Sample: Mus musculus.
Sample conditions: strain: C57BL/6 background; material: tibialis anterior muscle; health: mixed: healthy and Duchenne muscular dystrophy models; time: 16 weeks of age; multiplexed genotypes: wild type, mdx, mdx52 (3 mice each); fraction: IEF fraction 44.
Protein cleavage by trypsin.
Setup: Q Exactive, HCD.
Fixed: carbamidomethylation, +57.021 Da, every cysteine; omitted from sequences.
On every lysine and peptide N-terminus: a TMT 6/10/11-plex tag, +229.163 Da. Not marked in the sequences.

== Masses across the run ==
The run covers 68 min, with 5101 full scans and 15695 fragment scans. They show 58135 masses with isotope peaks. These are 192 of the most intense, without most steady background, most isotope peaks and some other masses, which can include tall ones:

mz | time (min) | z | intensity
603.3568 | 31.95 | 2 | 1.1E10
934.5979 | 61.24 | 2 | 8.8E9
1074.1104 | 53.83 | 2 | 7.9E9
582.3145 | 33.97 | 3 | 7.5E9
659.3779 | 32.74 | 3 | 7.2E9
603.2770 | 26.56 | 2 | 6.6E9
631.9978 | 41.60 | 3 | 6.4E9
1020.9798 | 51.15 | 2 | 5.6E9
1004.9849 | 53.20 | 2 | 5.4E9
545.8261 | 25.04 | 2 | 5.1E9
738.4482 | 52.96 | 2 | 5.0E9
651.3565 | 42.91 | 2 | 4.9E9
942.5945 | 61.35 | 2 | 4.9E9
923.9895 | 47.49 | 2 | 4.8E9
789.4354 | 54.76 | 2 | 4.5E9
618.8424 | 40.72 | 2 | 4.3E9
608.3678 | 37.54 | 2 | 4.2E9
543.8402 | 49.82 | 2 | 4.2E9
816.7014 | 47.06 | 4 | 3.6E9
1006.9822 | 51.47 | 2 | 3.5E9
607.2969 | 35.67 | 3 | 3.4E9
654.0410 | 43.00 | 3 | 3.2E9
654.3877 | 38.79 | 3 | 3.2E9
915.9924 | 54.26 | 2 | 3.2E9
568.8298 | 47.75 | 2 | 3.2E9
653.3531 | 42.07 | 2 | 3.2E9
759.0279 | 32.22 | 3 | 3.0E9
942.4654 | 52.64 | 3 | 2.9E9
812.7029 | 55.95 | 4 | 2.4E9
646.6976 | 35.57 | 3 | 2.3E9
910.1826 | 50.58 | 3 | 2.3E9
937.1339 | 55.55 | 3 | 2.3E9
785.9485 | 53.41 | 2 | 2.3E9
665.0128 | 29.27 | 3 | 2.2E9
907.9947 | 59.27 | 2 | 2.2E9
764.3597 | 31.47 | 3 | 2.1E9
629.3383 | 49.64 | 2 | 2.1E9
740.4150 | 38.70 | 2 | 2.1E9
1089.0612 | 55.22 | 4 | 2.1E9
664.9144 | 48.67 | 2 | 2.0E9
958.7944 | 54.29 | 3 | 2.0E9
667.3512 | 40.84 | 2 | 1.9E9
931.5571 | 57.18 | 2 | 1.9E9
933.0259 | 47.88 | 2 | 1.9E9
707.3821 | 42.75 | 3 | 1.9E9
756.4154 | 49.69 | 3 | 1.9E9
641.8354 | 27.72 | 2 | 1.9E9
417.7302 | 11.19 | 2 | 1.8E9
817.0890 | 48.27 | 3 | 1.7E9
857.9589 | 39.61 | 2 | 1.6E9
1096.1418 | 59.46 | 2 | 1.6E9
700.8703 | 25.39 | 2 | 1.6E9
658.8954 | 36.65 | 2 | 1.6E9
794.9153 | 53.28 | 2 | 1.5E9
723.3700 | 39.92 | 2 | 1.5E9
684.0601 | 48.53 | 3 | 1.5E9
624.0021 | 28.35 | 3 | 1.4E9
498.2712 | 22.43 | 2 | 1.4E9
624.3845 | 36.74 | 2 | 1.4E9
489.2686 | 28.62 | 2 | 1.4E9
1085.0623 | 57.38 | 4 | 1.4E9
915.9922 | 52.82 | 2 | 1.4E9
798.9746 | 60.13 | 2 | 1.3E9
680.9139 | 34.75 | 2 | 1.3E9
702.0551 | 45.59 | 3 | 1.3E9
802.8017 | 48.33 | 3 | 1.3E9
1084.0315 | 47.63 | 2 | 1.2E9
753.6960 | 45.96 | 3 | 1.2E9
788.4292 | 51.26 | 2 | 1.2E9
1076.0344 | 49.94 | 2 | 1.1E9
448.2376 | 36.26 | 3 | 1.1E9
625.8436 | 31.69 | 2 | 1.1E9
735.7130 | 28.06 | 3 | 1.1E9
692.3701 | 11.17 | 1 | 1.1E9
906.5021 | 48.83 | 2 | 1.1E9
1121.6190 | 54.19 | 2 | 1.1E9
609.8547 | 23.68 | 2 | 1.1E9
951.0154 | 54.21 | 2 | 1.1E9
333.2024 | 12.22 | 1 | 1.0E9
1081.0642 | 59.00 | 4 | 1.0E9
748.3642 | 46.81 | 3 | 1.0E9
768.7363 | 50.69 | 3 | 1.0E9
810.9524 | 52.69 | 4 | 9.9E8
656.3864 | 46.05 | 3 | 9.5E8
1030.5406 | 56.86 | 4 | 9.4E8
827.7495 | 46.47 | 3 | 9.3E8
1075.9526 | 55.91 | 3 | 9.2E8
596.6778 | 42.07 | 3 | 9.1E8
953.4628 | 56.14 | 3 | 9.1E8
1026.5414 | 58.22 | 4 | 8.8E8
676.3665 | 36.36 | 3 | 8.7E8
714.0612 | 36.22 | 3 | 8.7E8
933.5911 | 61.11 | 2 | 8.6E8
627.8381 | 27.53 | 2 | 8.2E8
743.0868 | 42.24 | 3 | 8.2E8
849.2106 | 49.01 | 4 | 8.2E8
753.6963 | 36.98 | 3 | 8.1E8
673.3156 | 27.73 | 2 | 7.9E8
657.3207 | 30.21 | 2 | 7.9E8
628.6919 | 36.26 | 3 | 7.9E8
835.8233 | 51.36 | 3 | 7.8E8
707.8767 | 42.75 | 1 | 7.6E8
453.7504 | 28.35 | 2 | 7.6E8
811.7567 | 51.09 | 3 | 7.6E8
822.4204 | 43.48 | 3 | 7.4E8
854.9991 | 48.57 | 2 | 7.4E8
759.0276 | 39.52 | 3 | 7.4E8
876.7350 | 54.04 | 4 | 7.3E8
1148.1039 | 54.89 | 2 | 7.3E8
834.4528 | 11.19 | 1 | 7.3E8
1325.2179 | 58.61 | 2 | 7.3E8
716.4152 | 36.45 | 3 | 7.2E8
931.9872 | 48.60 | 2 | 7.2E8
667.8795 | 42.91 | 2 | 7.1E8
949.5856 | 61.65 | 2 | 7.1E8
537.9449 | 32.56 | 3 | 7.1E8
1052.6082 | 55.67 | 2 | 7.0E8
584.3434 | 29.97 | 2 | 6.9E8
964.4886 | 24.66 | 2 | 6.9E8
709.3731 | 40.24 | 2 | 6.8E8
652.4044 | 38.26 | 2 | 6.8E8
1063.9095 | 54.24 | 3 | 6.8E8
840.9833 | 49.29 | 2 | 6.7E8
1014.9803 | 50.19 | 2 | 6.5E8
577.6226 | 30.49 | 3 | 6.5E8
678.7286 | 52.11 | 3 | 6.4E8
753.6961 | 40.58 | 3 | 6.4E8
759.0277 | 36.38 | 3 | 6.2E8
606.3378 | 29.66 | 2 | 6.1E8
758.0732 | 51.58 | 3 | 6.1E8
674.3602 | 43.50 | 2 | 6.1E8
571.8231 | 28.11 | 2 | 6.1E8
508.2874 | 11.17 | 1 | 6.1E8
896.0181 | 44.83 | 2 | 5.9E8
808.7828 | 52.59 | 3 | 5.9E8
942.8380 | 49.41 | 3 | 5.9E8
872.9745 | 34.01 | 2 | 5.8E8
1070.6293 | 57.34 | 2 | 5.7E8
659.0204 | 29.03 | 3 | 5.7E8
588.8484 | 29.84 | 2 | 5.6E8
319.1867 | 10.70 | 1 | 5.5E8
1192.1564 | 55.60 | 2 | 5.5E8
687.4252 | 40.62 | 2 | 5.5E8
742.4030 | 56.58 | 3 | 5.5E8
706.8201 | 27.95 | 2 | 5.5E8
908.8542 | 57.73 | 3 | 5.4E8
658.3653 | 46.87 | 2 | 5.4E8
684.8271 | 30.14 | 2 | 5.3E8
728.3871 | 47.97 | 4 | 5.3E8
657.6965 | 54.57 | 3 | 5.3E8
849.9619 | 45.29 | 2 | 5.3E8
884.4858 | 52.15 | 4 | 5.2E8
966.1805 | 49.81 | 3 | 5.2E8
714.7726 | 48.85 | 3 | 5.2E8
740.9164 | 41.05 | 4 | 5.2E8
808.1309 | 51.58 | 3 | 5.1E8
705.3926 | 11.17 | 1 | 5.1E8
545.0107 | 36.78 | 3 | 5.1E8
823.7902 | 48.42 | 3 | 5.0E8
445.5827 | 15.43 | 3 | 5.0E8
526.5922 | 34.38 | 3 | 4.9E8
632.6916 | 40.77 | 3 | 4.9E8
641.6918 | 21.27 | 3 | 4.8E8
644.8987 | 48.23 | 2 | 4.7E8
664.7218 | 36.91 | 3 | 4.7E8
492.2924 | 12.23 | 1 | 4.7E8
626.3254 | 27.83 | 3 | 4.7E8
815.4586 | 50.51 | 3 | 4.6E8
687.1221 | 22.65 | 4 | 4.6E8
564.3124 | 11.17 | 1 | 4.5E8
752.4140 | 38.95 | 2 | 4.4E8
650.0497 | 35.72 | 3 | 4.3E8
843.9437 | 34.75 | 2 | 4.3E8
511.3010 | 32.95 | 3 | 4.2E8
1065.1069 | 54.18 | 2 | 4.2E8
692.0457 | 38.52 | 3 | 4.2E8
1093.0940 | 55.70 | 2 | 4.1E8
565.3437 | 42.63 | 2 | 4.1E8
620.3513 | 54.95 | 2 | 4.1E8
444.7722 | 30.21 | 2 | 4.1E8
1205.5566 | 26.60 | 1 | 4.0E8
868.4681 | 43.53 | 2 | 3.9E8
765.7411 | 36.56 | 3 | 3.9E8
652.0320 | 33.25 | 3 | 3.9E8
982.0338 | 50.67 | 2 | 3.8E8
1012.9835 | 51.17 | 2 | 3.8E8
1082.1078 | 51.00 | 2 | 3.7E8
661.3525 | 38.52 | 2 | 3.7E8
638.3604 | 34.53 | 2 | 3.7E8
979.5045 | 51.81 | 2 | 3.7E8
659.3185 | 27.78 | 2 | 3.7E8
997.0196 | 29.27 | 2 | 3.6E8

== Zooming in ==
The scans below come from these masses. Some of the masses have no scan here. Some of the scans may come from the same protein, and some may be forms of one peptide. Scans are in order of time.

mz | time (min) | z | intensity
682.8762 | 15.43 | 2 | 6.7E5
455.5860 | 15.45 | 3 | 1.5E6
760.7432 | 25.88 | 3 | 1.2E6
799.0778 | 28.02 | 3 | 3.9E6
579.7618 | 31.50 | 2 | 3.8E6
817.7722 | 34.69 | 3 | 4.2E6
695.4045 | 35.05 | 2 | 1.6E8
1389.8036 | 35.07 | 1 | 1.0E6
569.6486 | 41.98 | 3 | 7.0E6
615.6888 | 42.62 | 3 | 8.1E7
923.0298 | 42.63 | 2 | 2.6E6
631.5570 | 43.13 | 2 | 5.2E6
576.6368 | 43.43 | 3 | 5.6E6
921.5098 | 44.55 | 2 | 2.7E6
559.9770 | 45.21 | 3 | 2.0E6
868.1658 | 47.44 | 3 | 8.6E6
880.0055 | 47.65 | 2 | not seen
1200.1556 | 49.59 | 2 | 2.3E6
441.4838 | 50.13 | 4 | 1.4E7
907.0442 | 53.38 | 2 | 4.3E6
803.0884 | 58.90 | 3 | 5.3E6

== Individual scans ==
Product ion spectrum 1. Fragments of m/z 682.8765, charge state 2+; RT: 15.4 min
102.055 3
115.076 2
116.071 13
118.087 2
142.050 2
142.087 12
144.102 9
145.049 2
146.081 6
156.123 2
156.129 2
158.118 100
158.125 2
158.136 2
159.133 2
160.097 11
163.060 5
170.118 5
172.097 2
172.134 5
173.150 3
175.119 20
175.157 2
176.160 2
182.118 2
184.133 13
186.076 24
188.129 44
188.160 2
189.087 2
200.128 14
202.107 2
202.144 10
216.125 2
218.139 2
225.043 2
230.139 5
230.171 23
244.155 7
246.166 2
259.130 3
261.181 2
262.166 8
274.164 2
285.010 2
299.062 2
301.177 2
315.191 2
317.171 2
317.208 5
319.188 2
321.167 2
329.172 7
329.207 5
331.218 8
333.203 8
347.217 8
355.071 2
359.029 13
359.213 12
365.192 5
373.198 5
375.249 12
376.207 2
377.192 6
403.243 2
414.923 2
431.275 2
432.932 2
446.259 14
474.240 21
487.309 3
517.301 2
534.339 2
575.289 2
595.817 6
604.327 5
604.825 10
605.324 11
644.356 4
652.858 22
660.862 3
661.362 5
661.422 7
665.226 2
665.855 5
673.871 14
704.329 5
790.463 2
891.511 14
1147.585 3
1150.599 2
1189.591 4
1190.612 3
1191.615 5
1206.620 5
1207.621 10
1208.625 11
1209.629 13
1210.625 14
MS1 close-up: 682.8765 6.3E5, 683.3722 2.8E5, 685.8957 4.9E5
Possible sequences:
1. EDTEKER [0.95]
Protein: Troponin I, fast skeletal muscle (Tnni2, P13412) (or a close relative)
Explained peaks: immonium E (102.055) | y1+ (175.119) | cleaved tag (230.171) | a1+ (331.218) | b1+ (359.213) | y5++ (446.259) | b2+ (474.240) | b3+ (575.289) | b6++ (595.817) | y3+ (661.422) | parent-H2O++ (673.871) | b4+ (704.329) | y4+ (790.463) | y5+ (891.511)

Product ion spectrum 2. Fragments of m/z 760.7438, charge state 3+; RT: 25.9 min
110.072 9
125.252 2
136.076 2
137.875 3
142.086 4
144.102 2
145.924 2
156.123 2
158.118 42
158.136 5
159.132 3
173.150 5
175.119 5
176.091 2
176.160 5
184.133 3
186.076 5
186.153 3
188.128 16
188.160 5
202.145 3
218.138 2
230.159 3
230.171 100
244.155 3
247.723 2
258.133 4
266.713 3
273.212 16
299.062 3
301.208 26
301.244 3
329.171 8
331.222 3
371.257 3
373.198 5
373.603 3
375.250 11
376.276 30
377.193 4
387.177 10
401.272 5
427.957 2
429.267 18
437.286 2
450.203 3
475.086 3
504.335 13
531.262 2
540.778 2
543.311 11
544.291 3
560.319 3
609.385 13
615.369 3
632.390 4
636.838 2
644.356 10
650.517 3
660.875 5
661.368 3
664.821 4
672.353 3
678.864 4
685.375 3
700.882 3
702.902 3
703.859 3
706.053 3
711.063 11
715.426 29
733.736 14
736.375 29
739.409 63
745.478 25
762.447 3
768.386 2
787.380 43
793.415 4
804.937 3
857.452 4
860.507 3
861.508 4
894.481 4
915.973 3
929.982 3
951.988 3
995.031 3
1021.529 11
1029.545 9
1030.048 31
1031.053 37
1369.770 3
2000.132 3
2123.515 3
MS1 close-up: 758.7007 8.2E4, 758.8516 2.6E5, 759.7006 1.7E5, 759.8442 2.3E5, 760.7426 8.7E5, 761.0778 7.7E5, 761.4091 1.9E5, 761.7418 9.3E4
Possible sequences:
1. AQNEDM[+15.9949]EKDLQQK [0.99]
Protein: Laminin subunit alpha-2 (Lama2, Q60675)
Explained peaks: cleaved tag (230.171) | y2-NH3++ (244.155) | a1+ (273.212) | b1+ (301.208) | y1+ (376.276) | a2+ (401.272) | b2+ (429.267) | y2+ (504.335) | b3+ (543.311) | y6++ (609.385) | y3-NH3+ (615.369) | y3+ (632.390) | a4+ (644.356) | b4+ (672.353) | parent-CH4SO+++ (739.409) | y4+ (745.478) | b5+ (787.380) | y9++ (804.937) | y5+ (860.507)

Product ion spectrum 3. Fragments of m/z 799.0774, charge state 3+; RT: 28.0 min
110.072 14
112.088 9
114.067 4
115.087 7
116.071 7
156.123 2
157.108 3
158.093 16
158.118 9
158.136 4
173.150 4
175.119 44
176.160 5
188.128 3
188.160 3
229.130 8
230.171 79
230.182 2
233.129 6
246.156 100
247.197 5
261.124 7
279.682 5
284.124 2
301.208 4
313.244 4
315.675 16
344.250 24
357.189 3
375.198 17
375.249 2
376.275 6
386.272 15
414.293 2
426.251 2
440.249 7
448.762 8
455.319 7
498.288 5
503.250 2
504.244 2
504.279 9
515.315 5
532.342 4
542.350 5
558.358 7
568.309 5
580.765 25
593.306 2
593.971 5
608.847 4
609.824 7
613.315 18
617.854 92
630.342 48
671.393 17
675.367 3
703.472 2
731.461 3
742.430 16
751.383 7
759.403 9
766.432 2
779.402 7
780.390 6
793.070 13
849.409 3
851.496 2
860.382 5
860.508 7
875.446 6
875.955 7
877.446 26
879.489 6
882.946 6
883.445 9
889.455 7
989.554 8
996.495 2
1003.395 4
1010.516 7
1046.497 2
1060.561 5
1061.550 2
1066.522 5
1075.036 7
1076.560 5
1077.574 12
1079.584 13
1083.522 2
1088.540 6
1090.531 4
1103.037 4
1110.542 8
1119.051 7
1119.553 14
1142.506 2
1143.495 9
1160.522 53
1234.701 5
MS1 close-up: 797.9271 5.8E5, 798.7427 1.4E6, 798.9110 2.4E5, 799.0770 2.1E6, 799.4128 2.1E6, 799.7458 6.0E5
Possible sequences:
1. REDCSPADKPYIEEAR as its M+1 isotope [0.99]
Protein: Carboxymethylenebutenolidase homolog (Cmbl, Q8R1G2)
Explained peaks: immonium R-NH3 (112.088) | y1-H2O+ (157.108) | y1-NH3+ (158.093) | y1+ (175.119) | y2-NH3+ (229.130) | cleaved tag (230.171) | internal PY-CO (233.129) | y2+ (246.156) | internal PY (261.124) | internal PAD (284.124) | b3++ (315.675) | y3-H2O+ (357.189) | y3+ (375.198) | b1+ (386.272) | internal KP (455.319) | b2-NH3+ (498.288) | internal PYIE (503.250) | y4+ (504.244) | b2+ (515.315) | b8++ (580.765) | y8-H2O++ (608.847) | b3-NH3+ (613.315) | y8++ (617.854) | b3+ (630.342) | y9++ (675.367) | y6+ (780.390) | parent-NH3+++ (793.070) | b5-NH3+ (860.382) | y7+ (877.446) | y13++ (882.946) | y13++ isotope (883.445) | b11++ (889.455) | b13++ (1010.516) | b14-NH3++ (1066.522) | b14++ (1075.036) | b8-H2O+ (1142.506) | b8-NH3+ (1143.495) | b8+ (1160.522) | y8+ (1234.701)

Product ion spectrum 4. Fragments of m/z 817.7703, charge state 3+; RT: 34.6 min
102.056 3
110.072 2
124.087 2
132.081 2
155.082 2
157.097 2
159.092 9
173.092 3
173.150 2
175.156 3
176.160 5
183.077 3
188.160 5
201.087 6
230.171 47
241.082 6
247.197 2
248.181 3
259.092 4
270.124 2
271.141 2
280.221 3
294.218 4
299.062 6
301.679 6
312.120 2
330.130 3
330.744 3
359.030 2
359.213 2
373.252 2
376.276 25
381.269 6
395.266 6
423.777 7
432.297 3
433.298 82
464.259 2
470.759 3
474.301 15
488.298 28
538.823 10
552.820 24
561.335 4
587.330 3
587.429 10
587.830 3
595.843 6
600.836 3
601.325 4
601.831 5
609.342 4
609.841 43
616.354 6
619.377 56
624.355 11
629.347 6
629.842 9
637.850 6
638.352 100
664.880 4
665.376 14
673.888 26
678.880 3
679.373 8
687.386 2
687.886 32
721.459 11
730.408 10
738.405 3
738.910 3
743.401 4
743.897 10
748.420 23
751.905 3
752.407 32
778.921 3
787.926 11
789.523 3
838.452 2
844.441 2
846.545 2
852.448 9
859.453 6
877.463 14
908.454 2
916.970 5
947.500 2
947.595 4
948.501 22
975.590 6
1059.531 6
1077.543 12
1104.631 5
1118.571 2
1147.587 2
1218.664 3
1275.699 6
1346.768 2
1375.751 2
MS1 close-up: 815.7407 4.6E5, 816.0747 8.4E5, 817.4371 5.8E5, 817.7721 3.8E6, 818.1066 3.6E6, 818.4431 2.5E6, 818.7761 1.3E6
Possible sequences:
1. KTTGEENGVEAEEWGK [0.99]
Protein: Dynamin-1-like protein (Dnm1l, Q8K1M6)
Explained peaks: immonium E (102.056) | internal GV (157.097) | immonium W (159.092) | internal EA-CO (173.092) | internal EA-H2O (183.077) | internal EA (201.087) | cleaved tag (230.171) | internal EE-H2O (241.082) | internal EE (259.092) | internal NGV (271.141) | b1++ (294.218) | y3-NH3++ (301.679) | internal EAE-H2O (312.120) | internal EAE (330.130) | y1+ (376.276) | b3++ (395.266) | b4++ (423.777) | y2+ (433.298) | b5++ (488.298) | b6++ (552.820) | b1+ (587.429) | b7-H2O++ (600.836) | b7-NH3++ (601.325) | b7-NH3++ isotope (601.831) | b7++ (609.841) | y3+ (619.377) | b8-H2O++ (629.347) | b8-NH3++ (629.842) | b8++ (638.352) | b9-H2O++ (678.880) | b9-NH3++ (679.373) | b9++ (687.886) | y4-H2O+ (730.408) | b10-H2O++ (743.401) | b10-NH3++ (743.897) | y4+ (748.420) | b10++ (752.407) | b11-H2O++ (778.921) | b11++ (787.926) | b3+ (789.523) | b4+ (846.545) | b12++ (852.448) | y5-H2O+ (859.453) | y5+ (877.463) | b13-NH3++ (908.454) | b13++ (916.970) | a5+ (947.595) | y6+ (948.501) | b5+ (975.590) | y7-H2O+ (1059.531) | y7+ (1077.543) | b6+ (1104.631) | b7+ (1218.664) | b8+ (1275.699)

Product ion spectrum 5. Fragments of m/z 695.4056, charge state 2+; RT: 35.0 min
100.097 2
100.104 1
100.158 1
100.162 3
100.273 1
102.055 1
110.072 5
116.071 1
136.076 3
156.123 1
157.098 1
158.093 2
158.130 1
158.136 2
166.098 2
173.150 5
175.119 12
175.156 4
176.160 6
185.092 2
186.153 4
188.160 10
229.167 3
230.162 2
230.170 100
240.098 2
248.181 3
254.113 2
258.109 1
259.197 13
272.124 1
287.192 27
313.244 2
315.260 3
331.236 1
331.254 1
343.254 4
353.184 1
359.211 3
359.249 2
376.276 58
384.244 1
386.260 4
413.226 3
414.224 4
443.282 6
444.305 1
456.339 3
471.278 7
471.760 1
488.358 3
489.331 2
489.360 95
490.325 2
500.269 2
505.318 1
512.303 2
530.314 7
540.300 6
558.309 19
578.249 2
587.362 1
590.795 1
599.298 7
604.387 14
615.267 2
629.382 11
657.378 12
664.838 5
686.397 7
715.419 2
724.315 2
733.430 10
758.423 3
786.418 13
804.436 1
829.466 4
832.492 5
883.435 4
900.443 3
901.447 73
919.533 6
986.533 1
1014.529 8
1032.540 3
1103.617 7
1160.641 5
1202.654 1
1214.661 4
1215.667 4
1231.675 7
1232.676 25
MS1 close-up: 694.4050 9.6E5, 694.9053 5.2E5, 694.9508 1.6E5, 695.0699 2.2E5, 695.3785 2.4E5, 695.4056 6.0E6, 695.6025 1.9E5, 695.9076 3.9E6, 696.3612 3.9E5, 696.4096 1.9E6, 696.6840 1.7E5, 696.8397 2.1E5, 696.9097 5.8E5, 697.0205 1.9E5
Possible sequences:
1. GPSSVEDIK [0.99]
Protein: Nucleophosmin (Npm1, Q61937)
Explained peaks: immonium E (102.055) | internal PS-CO (157.098) | internal PS (185.092) | cleaved tag (230.170) | internal PSS-H2O (254.113) | a1+ (259.197) | internal PSS (272.124) | b1+ (287.192) | y1-NH3+ (359.249) | y1+ (376.276) | b2+ (384.244) | a3+ (443.282) | b3+ (471.278) | y2+ (489.360) | a4+ (530.314) | b4-H2O+ (540.300) | b4+ (558.309) | y3-NH3+ (587.362) | y3+ (604.387) | internal PSSVED (615.267) | a5+ (629.382) | b5+ (657.378) | parent-H2O++ (686.397) | y4-H2O+ (715.419) | y4+ (733.430) | a6+ (758.423) | b6+ (786.418) | y5+ (832.492) | b7-H2O+ (883.435) | b7+ (901.447) | y6+ (919.533) | a8+ (986.533) | b8+ (1014.529) | y8+ (1103.617)

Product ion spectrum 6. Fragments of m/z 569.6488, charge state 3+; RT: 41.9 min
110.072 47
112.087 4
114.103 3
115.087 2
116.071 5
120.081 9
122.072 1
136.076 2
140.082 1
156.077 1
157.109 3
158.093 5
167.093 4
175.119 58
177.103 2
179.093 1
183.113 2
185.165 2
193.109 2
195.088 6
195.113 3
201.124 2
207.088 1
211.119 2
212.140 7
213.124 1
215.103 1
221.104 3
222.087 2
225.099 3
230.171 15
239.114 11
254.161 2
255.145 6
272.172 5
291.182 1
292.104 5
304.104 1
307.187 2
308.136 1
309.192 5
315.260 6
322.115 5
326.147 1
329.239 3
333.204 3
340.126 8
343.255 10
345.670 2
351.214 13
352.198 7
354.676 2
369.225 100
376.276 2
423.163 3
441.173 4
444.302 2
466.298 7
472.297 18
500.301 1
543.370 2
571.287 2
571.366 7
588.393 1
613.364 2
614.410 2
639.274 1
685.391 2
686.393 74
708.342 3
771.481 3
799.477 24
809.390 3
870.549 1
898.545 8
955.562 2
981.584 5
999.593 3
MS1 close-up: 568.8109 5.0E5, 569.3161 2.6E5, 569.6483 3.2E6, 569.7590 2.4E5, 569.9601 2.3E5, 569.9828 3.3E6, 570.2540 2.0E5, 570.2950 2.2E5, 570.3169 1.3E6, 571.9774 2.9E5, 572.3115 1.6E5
Possible sequences:
1. IEVDLVTHSDPPR [0.99]
Protein: Nuclear factor NF-kappa-B p100 subunit (Nfkb2, Q9WTK5)
Explained peaks: immonium H (110.072) | immonium R-NH3 (112.087) | y1-H2O+ (157.109) | y1-NH3+ (158.093) | y1+ (175.119) | internal VT-H2O (183.113) | internal PP (195.113) | internal VT (201.124) | internal HS-H2O (207.088) | internal TH-CO (211.119) | internal VD (215.103) | internal TH-H2O (221.104) | internal HS (225.099) | cleaved tag (230.171) | internal TH (239.114) | y2-H2O+ (254.161) | y2-NH3+ (255.145) | y2+ (272.172) | internal THS-H2O (308.136) | a1+ (315.260) | internal HSD-H2O (322.115) | internal THS (326.147) | internal HSD (340.126) | b1+ (343.255) | y6-H2O++ (345.670) | y3-H2O+ (351.214) | y3-NH3+ (352.198) | y6++ (354.676) | y3+ (369.225) | internal THSD (441.173) | a2+ (444.302) | b2+ (472.297) | a3+ (543.370) | y5+ (571.287) | b3+ (571.366) | b4+ (686.393) | y6+ (708.342) | a5+ (771.481) | b5+ (799.477) | y7+ (809.390) | a6+ (870.549) | b6+ (898.545) | b7-H2O+ (981.584) | b7+ (999.593)

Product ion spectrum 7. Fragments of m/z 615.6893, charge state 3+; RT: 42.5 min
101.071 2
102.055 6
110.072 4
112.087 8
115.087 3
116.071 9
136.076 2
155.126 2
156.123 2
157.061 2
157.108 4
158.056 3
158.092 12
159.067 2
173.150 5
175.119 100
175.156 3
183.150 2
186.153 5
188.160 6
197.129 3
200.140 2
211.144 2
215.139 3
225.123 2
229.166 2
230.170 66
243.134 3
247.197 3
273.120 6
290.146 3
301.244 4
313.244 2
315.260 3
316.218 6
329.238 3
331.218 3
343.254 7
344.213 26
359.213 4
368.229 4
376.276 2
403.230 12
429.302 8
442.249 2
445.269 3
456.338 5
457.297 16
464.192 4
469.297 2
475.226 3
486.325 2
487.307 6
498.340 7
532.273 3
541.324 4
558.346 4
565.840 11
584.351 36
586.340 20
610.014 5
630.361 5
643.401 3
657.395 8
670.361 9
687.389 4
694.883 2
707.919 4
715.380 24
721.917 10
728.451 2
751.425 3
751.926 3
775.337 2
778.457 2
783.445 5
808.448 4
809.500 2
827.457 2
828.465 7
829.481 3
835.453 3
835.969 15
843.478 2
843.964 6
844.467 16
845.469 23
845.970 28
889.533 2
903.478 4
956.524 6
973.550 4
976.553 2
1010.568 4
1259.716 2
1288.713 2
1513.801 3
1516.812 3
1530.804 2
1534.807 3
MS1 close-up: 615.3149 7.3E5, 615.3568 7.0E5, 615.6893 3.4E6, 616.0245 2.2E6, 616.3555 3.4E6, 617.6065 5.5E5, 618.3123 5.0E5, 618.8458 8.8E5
Possible sequences:
1. NLEELQKEIDR [0.99]
Protein: Laminin subunit alpha-2 (Lama2, Q60675)
Explained peaks: immonium Q (101.071) | immonium E (102.055) | immonium R-NH3 (112.087) | y1-H2O+ (157.108) | y1-NH3+ (158.092) | y1+ (175.119) | internal LE-CO (215.139) | internal LE-H2O (225.123) | cleaved tag (230.170) | internal LE (243.134) | y2-NH3+ (273.120) | y2+ (290.146) | a1+ (316.218) | b1+ (344.213) | y3+ (403.230) | a2+ (429.302) | y5++ (445.269) | b2+ (457.297) | internal KE-H2O (469.297) | internal QK (486.325) | internal KE (487.307) | y4+ (532.273) | a3+ (558.346) | y7++ (565.840) | b3+ (586.340) | parent-NH3+++ (610.014) | y8++ (630.361) | b7++ (657.395) | a4+ (687.389) | y9++ (694.883) | b4+ (715.380) | b8++ (721.917) | internal ELQK (728.451) | y10++ (751.425) | y10++ isotope (751.926) | b9++ (778.457) | b10-NH3++ (827.457) | b5+ (828.465) | b10++ (835.969) | y5+ (889.533) | b6+ (956.524) | y8+ (1259.716)

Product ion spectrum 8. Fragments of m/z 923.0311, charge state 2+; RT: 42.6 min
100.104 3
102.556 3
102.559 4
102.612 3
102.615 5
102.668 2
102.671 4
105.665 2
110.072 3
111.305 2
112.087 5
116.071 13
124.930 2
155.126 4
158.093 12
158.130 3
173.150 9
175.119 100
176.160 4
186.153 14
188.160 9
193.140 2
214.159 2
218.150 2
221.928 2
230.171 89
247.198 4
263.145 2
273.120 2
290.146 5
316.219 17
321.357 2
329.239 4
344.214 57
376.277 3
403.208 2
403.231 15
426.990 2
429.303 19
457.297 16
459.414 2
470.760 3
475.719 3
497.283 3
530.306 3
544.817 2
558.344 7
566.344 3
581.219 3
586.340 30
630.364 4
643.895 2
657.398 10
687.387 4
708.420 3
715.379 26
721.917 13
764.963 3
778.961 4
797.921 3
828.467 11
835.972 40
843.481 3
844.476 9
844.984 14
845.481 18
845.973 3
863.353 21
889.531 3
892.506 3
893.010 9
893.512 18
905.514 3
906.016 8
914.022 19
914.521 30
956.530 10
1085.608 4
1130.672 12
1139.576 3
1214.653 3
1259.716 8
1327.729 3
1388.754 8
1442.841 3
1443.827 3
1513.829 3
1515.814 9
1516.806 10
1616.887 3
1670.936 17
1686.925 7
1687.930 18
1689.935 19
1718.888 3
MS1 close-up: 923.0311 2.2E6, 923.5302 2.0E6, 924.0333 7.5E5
The same neutral mass as scan 7, at another charge and at about the same time. The peaks in common include scan 7's b8++, b10++, y1+, y2+, y3+, y5+, y8+ and y8++.
Possible sequences:
1. NLEELQKEIDR [0.99]
Protein: Laminin subunit alpha-2 (Lama2, Q60675)
Explained peaks: immonium R-NH3 (112.087) | y1-NH3+ (158.093) | y1+ (175.119) | cleaved tag (230.171) | y2-NH3+ (273.120) | y2+ (290.146) | a1+ (316.219) | b1+ (344.214) | y3+ (403.231) | a2+ (429.303) | b2+ (457.297) | a3+ (558.344) | b3+ (586.340) | y8++ (630.364) | b7++ (657.398) | a4+ (687.387) | b4+ (715.379) | b8++ (721.917) | b5+ (828.467) | b10++ (835.972) | y5+ (889.531) | parent-H2O++ (914.022) | parent-NH3++ (914.521) | b6+ (956.530) | y7+ (1130.672) | y8+ (1259.716) | y9+ (1388.754) | b10+ (1670.936)

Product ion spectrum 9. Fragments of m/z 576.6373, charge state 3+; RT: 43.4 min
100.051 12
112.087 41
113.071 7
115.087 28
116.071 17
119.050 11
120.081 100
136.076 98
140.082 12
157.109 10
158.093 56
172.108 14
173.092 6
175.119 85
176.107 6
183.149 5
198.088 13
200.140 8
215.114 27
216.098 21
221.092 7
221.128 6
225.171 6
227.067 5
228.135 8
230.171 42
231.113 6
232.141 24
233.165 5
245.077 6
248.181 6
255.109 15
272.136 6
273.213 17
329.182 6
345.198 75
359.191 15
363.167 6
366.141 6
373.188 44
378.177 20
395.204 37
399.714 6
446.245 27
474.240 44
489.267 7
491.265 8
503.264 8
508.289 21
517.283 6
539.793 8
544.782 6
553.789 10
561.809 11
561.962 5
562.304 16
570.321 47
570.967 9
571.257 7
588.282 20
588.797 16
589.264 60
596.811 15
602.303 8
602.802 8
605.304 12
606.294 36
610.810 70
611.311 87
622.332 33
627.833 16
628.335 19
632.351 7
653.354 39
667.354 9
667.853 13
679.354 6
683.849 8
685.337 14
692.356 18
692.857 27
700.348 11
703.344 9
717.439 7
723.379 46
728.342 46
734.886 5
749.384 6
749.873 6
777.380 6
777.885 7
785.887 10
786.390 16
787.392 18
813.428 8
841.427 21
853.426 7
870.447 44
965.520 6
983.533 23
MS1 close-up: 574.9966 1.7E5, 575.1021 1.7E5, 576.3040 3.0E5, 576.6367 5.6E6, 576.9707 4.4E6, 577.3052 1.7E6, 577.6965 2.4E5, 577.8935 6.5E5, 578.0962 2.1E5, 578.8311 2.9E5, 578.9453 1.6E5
Possible sequences:
1. DEDRIFTNLYGR [0.99]
Protein: NADH dehydrogenase [ubiquinone] flavoprotein 1, mitochondrial (Ndufv1, Q91YT0)
Explained peaks: immonium R-NH3 (112.087) | immonium F (120.081) | immonium Y (136.076) | y1-H2O+ (157.109) | y1-NH3+ (158.093) | y1+ (175.119) | internal TN-H2O (198.088) | internal NL-CO (200.140) | y2-NH3+ (215.114) | internal TN (216.098) | internal YG (221.092) | internal ED-H2O (227.067) | internal NL (228.135) | cleaved tag (230.171) | y2+ (232.141) | internal ED (245.077) | internal DR (272.136) | internal TNL (329.182) | b1+ (345.198) | internal FTN (363.167) | b4++ (373.188) | y3-NH3+ (378.177) | y3+ (395.204) | a2+ (446.245) | b2+ (474.240) | y4-NH3+ (491.265) | b6++ (503.264) | y4+ (508.289) | b7-H2O++ (544.782) | b7++ (553.789) | y9-NH3++ (561.809) | y9++ (570.321) | b3-H2O+ (571.257) | b3+ (589.264) | y5-NH3+ (605.304) | b8++ (610.810) | b8++ isotope (611.311) | y5+ (622.332) | y10++ (627.833) | y10++ isotope (628.335) | b9++ (667.354) | b9++ isotope (667.853) | y11-NH3++ (683.849) | y11++ (692.356) | y11++ isotope (692.857) | y6+ (723.379) | b4-NH3+ (728.342) | b5-NH3+ (841.427) | y7-NH3+ (853.426) | y7+ (870.447) | y8-H2O+ (965.520) | y8+ (983.533)

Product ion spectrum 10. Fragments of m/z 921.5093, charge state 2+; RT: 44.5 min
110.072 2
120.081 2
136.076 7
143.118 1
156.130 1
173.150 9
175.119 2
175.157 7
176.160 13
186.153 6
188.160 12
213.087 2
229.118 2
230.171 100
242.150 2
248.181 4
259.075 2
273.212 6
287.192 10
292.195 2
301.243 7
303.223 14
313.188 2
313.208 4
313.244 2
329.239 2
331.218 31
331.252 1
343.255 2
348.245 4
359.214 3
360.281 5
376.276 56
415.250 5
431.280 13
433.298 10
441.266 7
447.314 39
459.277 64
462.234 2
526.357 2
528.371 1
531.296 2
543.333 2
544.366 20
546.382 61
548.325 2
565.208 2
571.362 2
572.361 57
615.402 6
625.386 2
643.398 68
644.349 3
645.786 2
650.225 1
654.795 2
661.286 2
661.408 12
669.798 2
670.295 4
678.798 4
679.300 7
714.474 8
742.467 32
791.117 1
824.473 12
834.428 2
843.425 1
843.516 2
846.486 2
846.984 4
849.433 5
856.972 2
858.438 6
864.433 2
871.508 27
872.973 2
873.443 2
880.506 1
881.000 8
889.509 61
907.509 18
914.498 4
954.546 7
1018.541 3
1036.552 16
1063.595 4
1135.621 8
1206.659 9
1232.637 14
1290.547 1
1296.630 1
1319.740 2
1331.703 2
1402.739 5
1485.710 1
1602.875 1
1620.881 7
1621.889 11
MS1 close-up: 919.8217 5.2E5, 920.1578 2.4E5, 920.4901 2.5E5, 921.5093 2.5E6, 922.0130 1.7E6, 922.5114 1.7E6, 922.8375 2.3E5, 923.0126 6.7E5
Possible sequences:
1. TQLAVEM[+15.9949]YDVAK [0.99]
Protein: RB1-inducible coiled-coil protein 1 (Rb1cc1, Q9ESK9)
Explained peaks: immonium Y (136.076) | internal VE (229.118) | cleaved tag (230.171) | internal QL (242.150) | a1+ (303.223) | internal QLA (313.188) | b1+ (331.218) | y1+ (376.276) | a2+ (431.280) | b2-H2O+ (441.266) | y2+ (447.314) | b2+ (459.277) | y3-H2O+ (528.371) | a3+ (544.366) | y3+ (546.382) | b3+ (572.361) | a4+ (615.402) | b4-H2O+ (625.386) | b4+ (643.398) | y4+ (661.408) | a5+ (714.474) | b5+ (742.467) | y5+ (824.473) | a6+ (843.516) | b6+ (871.508) | parent-CH4SO++ (889.509) | y6-CH4SO+ (907.509) | b7-CH4SO+ (954.546) | b7+ (1018.541) | y7-CH4SO+ (1036.552) | y8-CH4SO+ (1135.621) | y9-CH4SO+ (1206.659) | b9-CH4SO+ (1232.637) | b9+ (1296.630) | y10-CH4SO+ (1319.740) | b10-CH4SO+ (1331.703) | b11-CH4SO+ (1402.739)

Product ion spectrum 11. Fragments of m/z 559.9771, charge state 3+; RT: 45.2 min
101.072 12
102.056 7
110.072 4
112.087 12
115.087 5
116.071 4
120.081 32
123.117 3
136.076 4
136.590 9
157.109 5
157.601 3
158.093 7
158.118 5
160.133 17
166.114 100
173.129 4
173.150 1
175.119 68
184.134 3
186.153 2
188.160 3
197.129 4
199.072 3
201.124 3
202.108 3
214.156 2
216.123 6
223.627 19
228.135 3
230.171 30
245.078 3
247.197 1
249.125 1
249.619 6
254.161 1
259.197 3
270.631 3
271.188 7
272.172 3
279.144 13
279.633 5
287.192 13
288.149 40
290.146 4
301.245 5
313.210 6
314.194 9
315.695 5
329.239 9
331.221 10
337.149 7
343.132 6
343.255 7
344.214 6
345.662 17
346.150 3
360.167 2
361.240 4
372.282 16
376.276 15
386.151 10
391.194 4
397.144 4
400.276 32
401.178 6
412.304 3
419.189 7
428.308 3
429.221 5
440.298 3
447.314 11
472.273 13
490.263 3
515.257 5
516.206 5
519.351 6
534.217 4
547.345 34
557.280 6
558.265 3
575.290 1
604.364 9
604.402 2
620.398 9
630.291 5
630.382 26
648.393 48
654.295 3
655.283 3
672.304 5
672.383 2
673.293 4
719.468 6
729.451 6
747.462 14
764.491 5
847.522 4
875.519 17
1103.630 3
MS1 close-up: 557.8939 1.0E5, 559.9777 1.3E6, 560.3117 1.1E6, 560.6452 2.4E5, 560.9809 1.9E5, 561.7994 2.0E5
Possible sequences:
1. GIFTVQIDEDRR [0.99]
Protein: Laminin subunit alpha-2 (Lama2, Q60675)
Explained peaks: immonium Q (101.072) | immonium E (102.056) | immonium R-NH3 (112.087) | immonium F (120.081) | y1-H2O+ (157.109) | y2-NH3++ (157.601) | y1-NH3+ (158.093) | y2++ (166.114) | internal TV-CO (173.129) | y1+ (175.119) | internal TV (201.124) | y3++ (223.627) | internal VQ (228.135) | cleaved tag (230.171) | internal DE (245.078) | internal FT (249.125) | a1+ (259.197) | y4-H2O++ (279.144) | y4-NH3++ (279.633) | b1+ (287.192) | y4++ (288.149) | y2-H2O+ (313.210) | y2-NH3+ (314.194) | y2+ (331.221) | y5-NH3++ (337.149) | y5++ (345.662) | a2+ (372.282) | b2+ (400.276) | internal EDR (401.178) | y3-NH3+ (429.221) | internal DEDR (516.206) | a3+ (519.351) | b3+ (547.345) | y4-H2O+ (557.280) | y4-NH3+ (558.265) | y4+ (575.290) | a4+ (620.398) | b4-H2O+ (630.382) | b4+ (648.393) | y5-H2O+ (672.304) | y5-NH3+ (673.293) | a5+ (719.468) | b5-H2O+ (729.451) | b5+ (747.462) | a6+ (847.522) | b6+ (875.519) | b8+ (1103.630)

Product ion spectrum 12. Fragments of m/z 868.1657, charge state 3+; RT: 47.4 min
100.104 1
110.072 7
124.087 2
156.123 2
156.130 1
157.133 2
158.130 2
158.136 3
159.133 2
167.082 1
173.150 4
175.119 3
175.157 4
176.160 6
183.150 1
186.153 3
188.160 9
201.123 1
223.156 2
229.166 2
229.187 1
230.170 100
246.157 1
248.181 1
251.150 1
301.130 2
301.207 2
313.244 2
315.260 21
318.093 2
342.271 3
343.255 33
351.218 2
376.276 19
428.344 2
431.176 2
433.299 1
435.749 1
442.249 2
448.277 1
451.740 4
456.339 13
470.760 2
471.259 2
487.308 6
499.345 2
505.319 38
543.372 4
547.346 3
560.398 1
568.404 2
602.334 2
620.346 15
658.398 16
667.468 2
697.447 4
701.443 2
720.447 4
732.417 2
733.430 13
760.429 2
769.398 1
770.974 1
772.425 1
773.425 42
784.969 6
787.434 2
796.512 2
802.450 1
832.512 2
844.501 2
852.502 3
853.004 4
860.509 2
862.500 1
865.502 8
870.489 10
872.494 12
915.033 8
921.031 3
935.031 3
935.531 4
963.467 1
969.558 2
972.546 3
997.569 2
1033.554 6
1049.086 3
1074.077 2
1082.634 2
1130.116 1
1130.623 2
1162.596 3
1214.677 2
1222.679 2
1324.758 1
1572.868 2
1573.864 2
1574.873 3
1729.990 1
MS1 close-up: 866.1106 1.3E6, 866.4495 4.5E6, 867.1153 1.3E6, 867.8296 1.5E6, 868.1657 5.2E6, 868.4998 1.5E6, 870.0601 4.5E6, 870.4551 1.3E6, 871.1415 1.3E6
Possible sequences:
1. ILSDDVPIKEYHIDEK as its M+1 isotope [0.99]
Protein: UV excision repair protein RAD23 homolog A (Rad23a, P54726)
Explained peaks: immonium H (110.072) | internal LS (201.123) | internal HI-CO (223.156) | cleaved tag (230.170) | internal HI (251.150) | internal YH (301.130) | a1+ (315.260) | internal SDD (318.093) | b1+ (343.255) | y1+ (376.276) | a2+ (428.344) | internal LSDD (431.176) | y5++ (435.749) | b2+ (456.339) | y2-H2O+ (487.308) | y2+ (505.319) | b3+ (543.372) | internal PIK (568.404) | y3-H2O+ (602.334) | y3+ (620.346) | b4+ (658.398) | internal VPIK (667.468) | internal PIKE (697.447) | b9++ (720.447) | y4+ (733.430) | y8++ (760.429) | b5+ (773.425) | b10++ (784.969) | internal KEYH (787.434) | a6+ (844.501) | internal PIKEY (860.509) | y10++ (865.502) | y5+ (870.489) | b6+ (872.494) | y11++ (915.033) | b12++ (935.031) | b12++ isotope (935.531) | y12++ (972.546) | internal PIKEYH (997.569) | y6+ (1033.554) | b14++ (1049.086) | b8+ (1082.634) | y15++ (1130.116) | y15++ isotope (1130.623) | y7+ (1162.596) | y10+ (1729.990)

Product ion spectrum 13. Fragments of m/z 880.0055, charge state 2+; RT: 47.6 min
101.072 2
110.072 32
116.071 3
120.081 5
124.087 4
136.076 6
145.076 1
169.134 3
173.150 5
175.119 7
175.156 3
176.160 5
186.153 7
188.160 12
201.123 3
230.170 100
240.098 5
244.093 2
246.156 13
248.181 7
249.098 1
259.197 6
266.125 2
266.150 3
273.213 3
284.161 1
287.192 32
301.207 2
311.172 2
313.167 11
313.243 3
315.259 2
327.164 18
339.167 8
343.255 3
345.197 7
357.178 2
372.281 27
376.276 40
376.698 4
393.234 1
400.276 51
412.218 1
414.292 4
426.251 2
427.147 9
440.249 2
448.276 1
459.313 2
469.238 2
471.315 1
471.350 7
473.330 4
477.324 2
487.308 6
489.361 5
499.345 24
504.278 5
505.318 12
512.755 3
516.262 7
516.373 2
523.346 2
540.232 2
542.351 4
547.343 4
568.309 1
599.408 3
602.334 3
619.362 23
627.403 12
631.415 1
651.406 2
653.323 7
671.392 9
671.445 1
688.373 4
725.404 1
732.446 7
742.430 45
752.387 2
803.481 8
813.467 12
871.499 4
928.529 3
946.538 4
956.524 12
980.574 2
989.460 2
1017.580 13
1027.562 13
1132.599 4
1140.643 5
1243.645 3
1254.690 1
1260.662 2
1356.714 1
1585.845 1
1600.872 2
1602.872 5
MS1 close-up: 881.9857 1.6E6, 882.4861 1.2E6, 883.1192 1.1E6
Possible sequences:
1. GLVQDAE[+14.0157]AINEK [0.90]
Protein: Laminin subunit alpha-2 (Lama2, Q60675)
Explained peaks: immonium Q (101.072) | cleaved tag (230.170) | internal QD (244.093) | a1+ (259.197) | b1+ (287.192) | internal INE-H2O (339.167) | internal INE (357.178) | a2+ (372.281) | y1+ (376.276) | b2+ (400.276) | a3+ (471.350) | y2-H2O+ (487.308) | b3+ (499.345) | y2+ (505.318) | a4+ (599.408) | y3-NH3+ (602.334) | y3+ (619.362) | b4+ (627.403) | b5-NH3+ (725.404) | y4+ (732.446) | b5+ (742.430) | y5+ (803.481) | b6+ (813.467) | y6-H2O+ (928.529) | y6+ (946.538) | b7+ (956.524) | y7+ (1017.580) | b8+ (1027.562) | y8+ (1132.599) | b9+ (1140.643) | y9-NH3+ (1243.645) | b10+ (1254.690) | y9+ (1260.662)

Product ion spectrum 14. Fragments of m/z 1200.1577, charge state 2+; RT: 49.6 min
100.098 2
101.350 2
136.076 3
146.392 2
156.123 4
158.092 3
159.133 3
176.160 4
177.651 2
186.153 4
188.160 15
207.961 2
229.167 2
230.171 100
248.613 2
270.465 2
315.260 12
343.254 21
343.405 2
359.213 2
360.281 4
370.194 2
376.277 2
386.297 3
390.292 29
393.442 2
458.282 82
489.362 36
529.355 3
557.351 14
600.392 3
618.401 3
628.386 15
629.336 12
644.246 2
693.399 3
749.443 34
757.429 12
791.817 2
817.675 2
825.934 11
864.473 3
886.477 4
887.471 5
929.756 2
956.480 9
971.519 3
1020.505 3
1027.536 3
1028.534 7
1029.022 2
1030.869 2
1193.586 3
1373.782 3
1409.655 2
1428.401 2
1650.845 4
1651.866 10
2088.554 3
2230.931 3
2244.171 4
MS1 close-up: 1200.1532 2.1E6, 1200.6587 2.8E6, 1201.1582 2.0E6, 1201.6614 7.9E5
Possible sequences: none found

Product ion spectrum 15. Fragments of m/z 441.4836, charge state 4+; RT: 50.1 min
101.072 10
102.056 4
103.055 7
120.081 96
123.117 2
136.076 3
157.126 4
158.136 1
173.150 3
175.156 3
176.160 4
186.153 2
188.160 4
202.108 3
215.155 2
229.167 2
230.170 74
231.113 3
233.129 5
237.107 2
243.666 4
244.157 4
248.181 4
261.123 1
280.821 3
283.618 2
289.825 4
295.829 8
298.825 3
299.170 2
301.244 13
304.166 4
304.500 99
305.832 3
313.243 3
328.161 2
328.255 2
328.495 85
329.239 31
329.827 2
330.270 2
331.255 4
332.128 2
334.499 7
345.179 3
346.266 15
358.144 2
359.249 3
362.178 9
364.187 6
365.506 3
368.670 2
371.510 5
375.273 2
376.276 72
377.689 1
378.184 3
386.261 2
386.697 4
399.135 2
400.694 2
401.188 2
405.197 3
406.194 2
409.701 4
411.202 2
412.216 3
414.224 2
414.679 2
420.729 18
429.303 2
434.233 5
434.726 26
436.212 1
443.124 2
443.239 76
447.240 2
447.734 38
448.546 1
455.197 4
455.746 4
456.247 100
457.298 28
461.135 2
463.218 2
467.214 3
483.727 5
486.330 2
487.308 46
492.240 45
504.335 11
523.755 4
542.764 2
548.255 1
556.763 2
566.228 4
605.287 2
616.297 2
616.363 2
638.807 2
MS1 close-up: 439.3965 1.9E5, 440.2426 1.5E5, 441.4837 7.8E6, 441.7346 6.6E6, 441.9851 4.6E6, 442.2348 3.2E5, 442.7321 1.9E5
Possible sequences: none found

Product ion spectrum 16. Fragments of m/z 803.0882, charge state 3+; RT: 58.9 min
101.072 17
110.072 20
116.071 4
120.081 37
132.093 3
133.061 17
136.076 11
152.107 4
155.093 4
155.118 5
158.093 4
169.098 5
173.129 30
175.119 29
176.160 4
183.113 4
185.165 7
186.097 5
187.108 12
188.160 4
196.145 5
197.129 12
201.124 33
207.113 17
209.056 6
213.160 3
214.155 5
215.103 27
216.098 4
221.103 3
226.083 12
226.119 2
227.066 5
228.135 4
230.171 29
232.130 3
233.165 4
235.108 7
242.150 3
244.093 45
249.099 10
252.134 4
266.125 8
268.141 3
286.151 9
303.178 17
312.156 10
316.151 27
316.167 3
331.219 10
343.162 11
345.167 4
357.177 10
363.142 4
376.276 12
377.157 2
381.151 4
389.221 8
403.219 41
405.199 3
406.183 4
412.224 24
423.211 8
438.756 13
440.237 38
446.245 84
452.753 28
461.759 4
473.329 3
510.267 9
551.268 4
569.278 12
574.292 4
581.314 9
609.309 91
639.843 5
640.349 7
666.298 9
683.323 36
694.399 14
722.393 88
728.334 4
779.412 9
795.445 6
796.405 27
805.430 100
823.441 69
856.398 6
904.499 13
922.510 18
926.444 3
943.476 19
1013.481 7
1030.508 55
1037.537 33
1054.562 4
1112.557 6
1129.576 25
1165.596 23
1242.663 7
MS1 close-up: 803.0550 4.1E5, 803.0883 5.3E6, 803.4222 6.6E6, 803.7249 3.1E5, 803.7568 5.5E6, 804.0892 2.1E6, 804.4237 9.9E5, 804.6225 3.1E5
Possible sequences:
1. TDYLTVDQLVSFLNEHQR [0.99]
Protein: 1-phosphatidylinositol 4,5-bisphosphate phosphodiesterase (Plcb4, Q91UZ1)
Explained peaks: immonium Q (101.072) | immonium H (110.072) | immonium F (120.081) | immonium Y (136.076) | y1-NH3+ (158.093) | internal VS-H2O (169.098) | internal TV-CO (173.129) | y1+ (175.119) | internal TV-H2O (183.113) | internal LV-CO (185.165) | internal VS (187.108) | internal TV (201.124) | internal SF-CO (207.113) | internal LV (213.160) | internal QL-CO (214.155) | internal VD (215.103) | internal DQ-CO (216.098) | internal LN (228.135) | cleaved tag (230.171) | internal SF (235.108) | internal QL (242.150) | internal DQ (244.093) | internal HQ (266.125) | y2-NH3+ (286.151) | y2+ (303.178) | internal TVD (316.151) | b1+ (331.219) | internal VDQ (343.162) | internal DQL (357.177) | internal NEH-H2O (363.142) | internal NEH (381.151) | y3-NH3+ (423.211) | y3+ (440.237) | b2+ (446.245) | y4-H2O+ (551.268) | y4+ (569.278) | a3+ (581.314) | b3+ (609.309) | y5-NH3+ (666.298) | y5+ (683.323) | a4+ (694.399) | b4+ (722.393) | a5+ (795.445) | y6+ (796.405) | b5-H2O+ (805.430) | b5+ (823.441) | b6-H2O+ (904.499) | b6+ (922.510) | y7-NH3+ (926.444) | y7+ (943.476) | y8-NH3+ (1013.481) | y8+ (1030.508) | b7+ (1037.537) | y9-NH3+ (1112.557) | y9+ (1129.576) | b8+ (1165.596) | y10+ (1242.663)

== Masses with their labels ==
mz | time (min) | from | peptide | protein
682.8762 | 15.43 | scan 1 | EDTEKER | Tnni2 (or a close relative)
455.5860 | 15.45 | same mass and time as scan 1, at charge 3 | EDTEKER | Tnni2 (or a close relative)
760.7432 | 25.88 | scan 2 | AQNEDM[+15.9949]EKDLQQK | Lama2
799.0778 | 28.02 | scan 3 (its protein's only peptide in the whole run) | REDCSPADKPYIEEAR as its M+1 isotope | Cmbl (rests on one peptide)
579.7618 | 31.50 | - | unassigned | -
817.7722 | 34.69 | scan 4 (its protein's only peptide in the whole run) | KTTGEENGVEAEEWGK | Dnm1l (rests on one peptide)
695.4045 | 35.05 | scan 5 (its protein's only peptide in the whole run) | GPSSVEDIK | Npm1 (rests on one peptide)
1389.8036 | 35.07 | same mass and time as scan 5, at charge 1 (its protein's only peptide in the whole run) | GPSSVEDIK | Npm1 (rests on one peptide)
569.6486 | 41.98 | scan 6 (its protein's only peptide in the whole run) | IEVDLVTHSDPPR | Nfkb2 (rests on one peptide)
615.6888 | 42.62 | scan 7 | NLEELQKEIDR | Lama2
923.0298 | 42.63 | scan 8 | NLEELQKEIDR | Lama2
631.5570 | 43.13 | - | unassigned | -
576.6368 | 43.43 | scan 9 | DEDRIFTNLYGR | Ndufv1
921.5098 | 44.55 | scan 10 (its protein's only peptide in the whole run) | TQLAVEM[+15.9949]YDVAK | Rb1cc1 (rests on one peptide)
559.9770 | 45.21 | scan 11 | GIFTVQIDEDRR | Lama2
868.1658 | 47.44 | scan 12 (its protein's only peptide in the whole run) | ILSDDVPIKEYHIDEK as its M+1 isotope | Rad23a (rests on one peptide)
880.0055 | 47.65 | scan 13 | GLVQDAE[+14.0157]AINEK | Lama2
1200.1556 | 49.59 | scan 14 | unassigned | -
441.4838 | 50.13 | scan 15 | unassigned | -
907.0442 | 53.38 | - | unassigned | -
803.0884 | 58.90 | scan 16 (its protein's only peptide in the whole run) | TDYLTVDQLVSFLNEHQR | Plcb4 (rests on one peptide)

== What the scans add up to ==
- Scans 2, 7, 8, 11 and 13: 4 peptides of Laminin subunit alpha-2 (Lama2, Q60675). These scans cover residues 1680-1691, 1709-1719, 1759-1771 and 2629-2640 of its 3118 residues.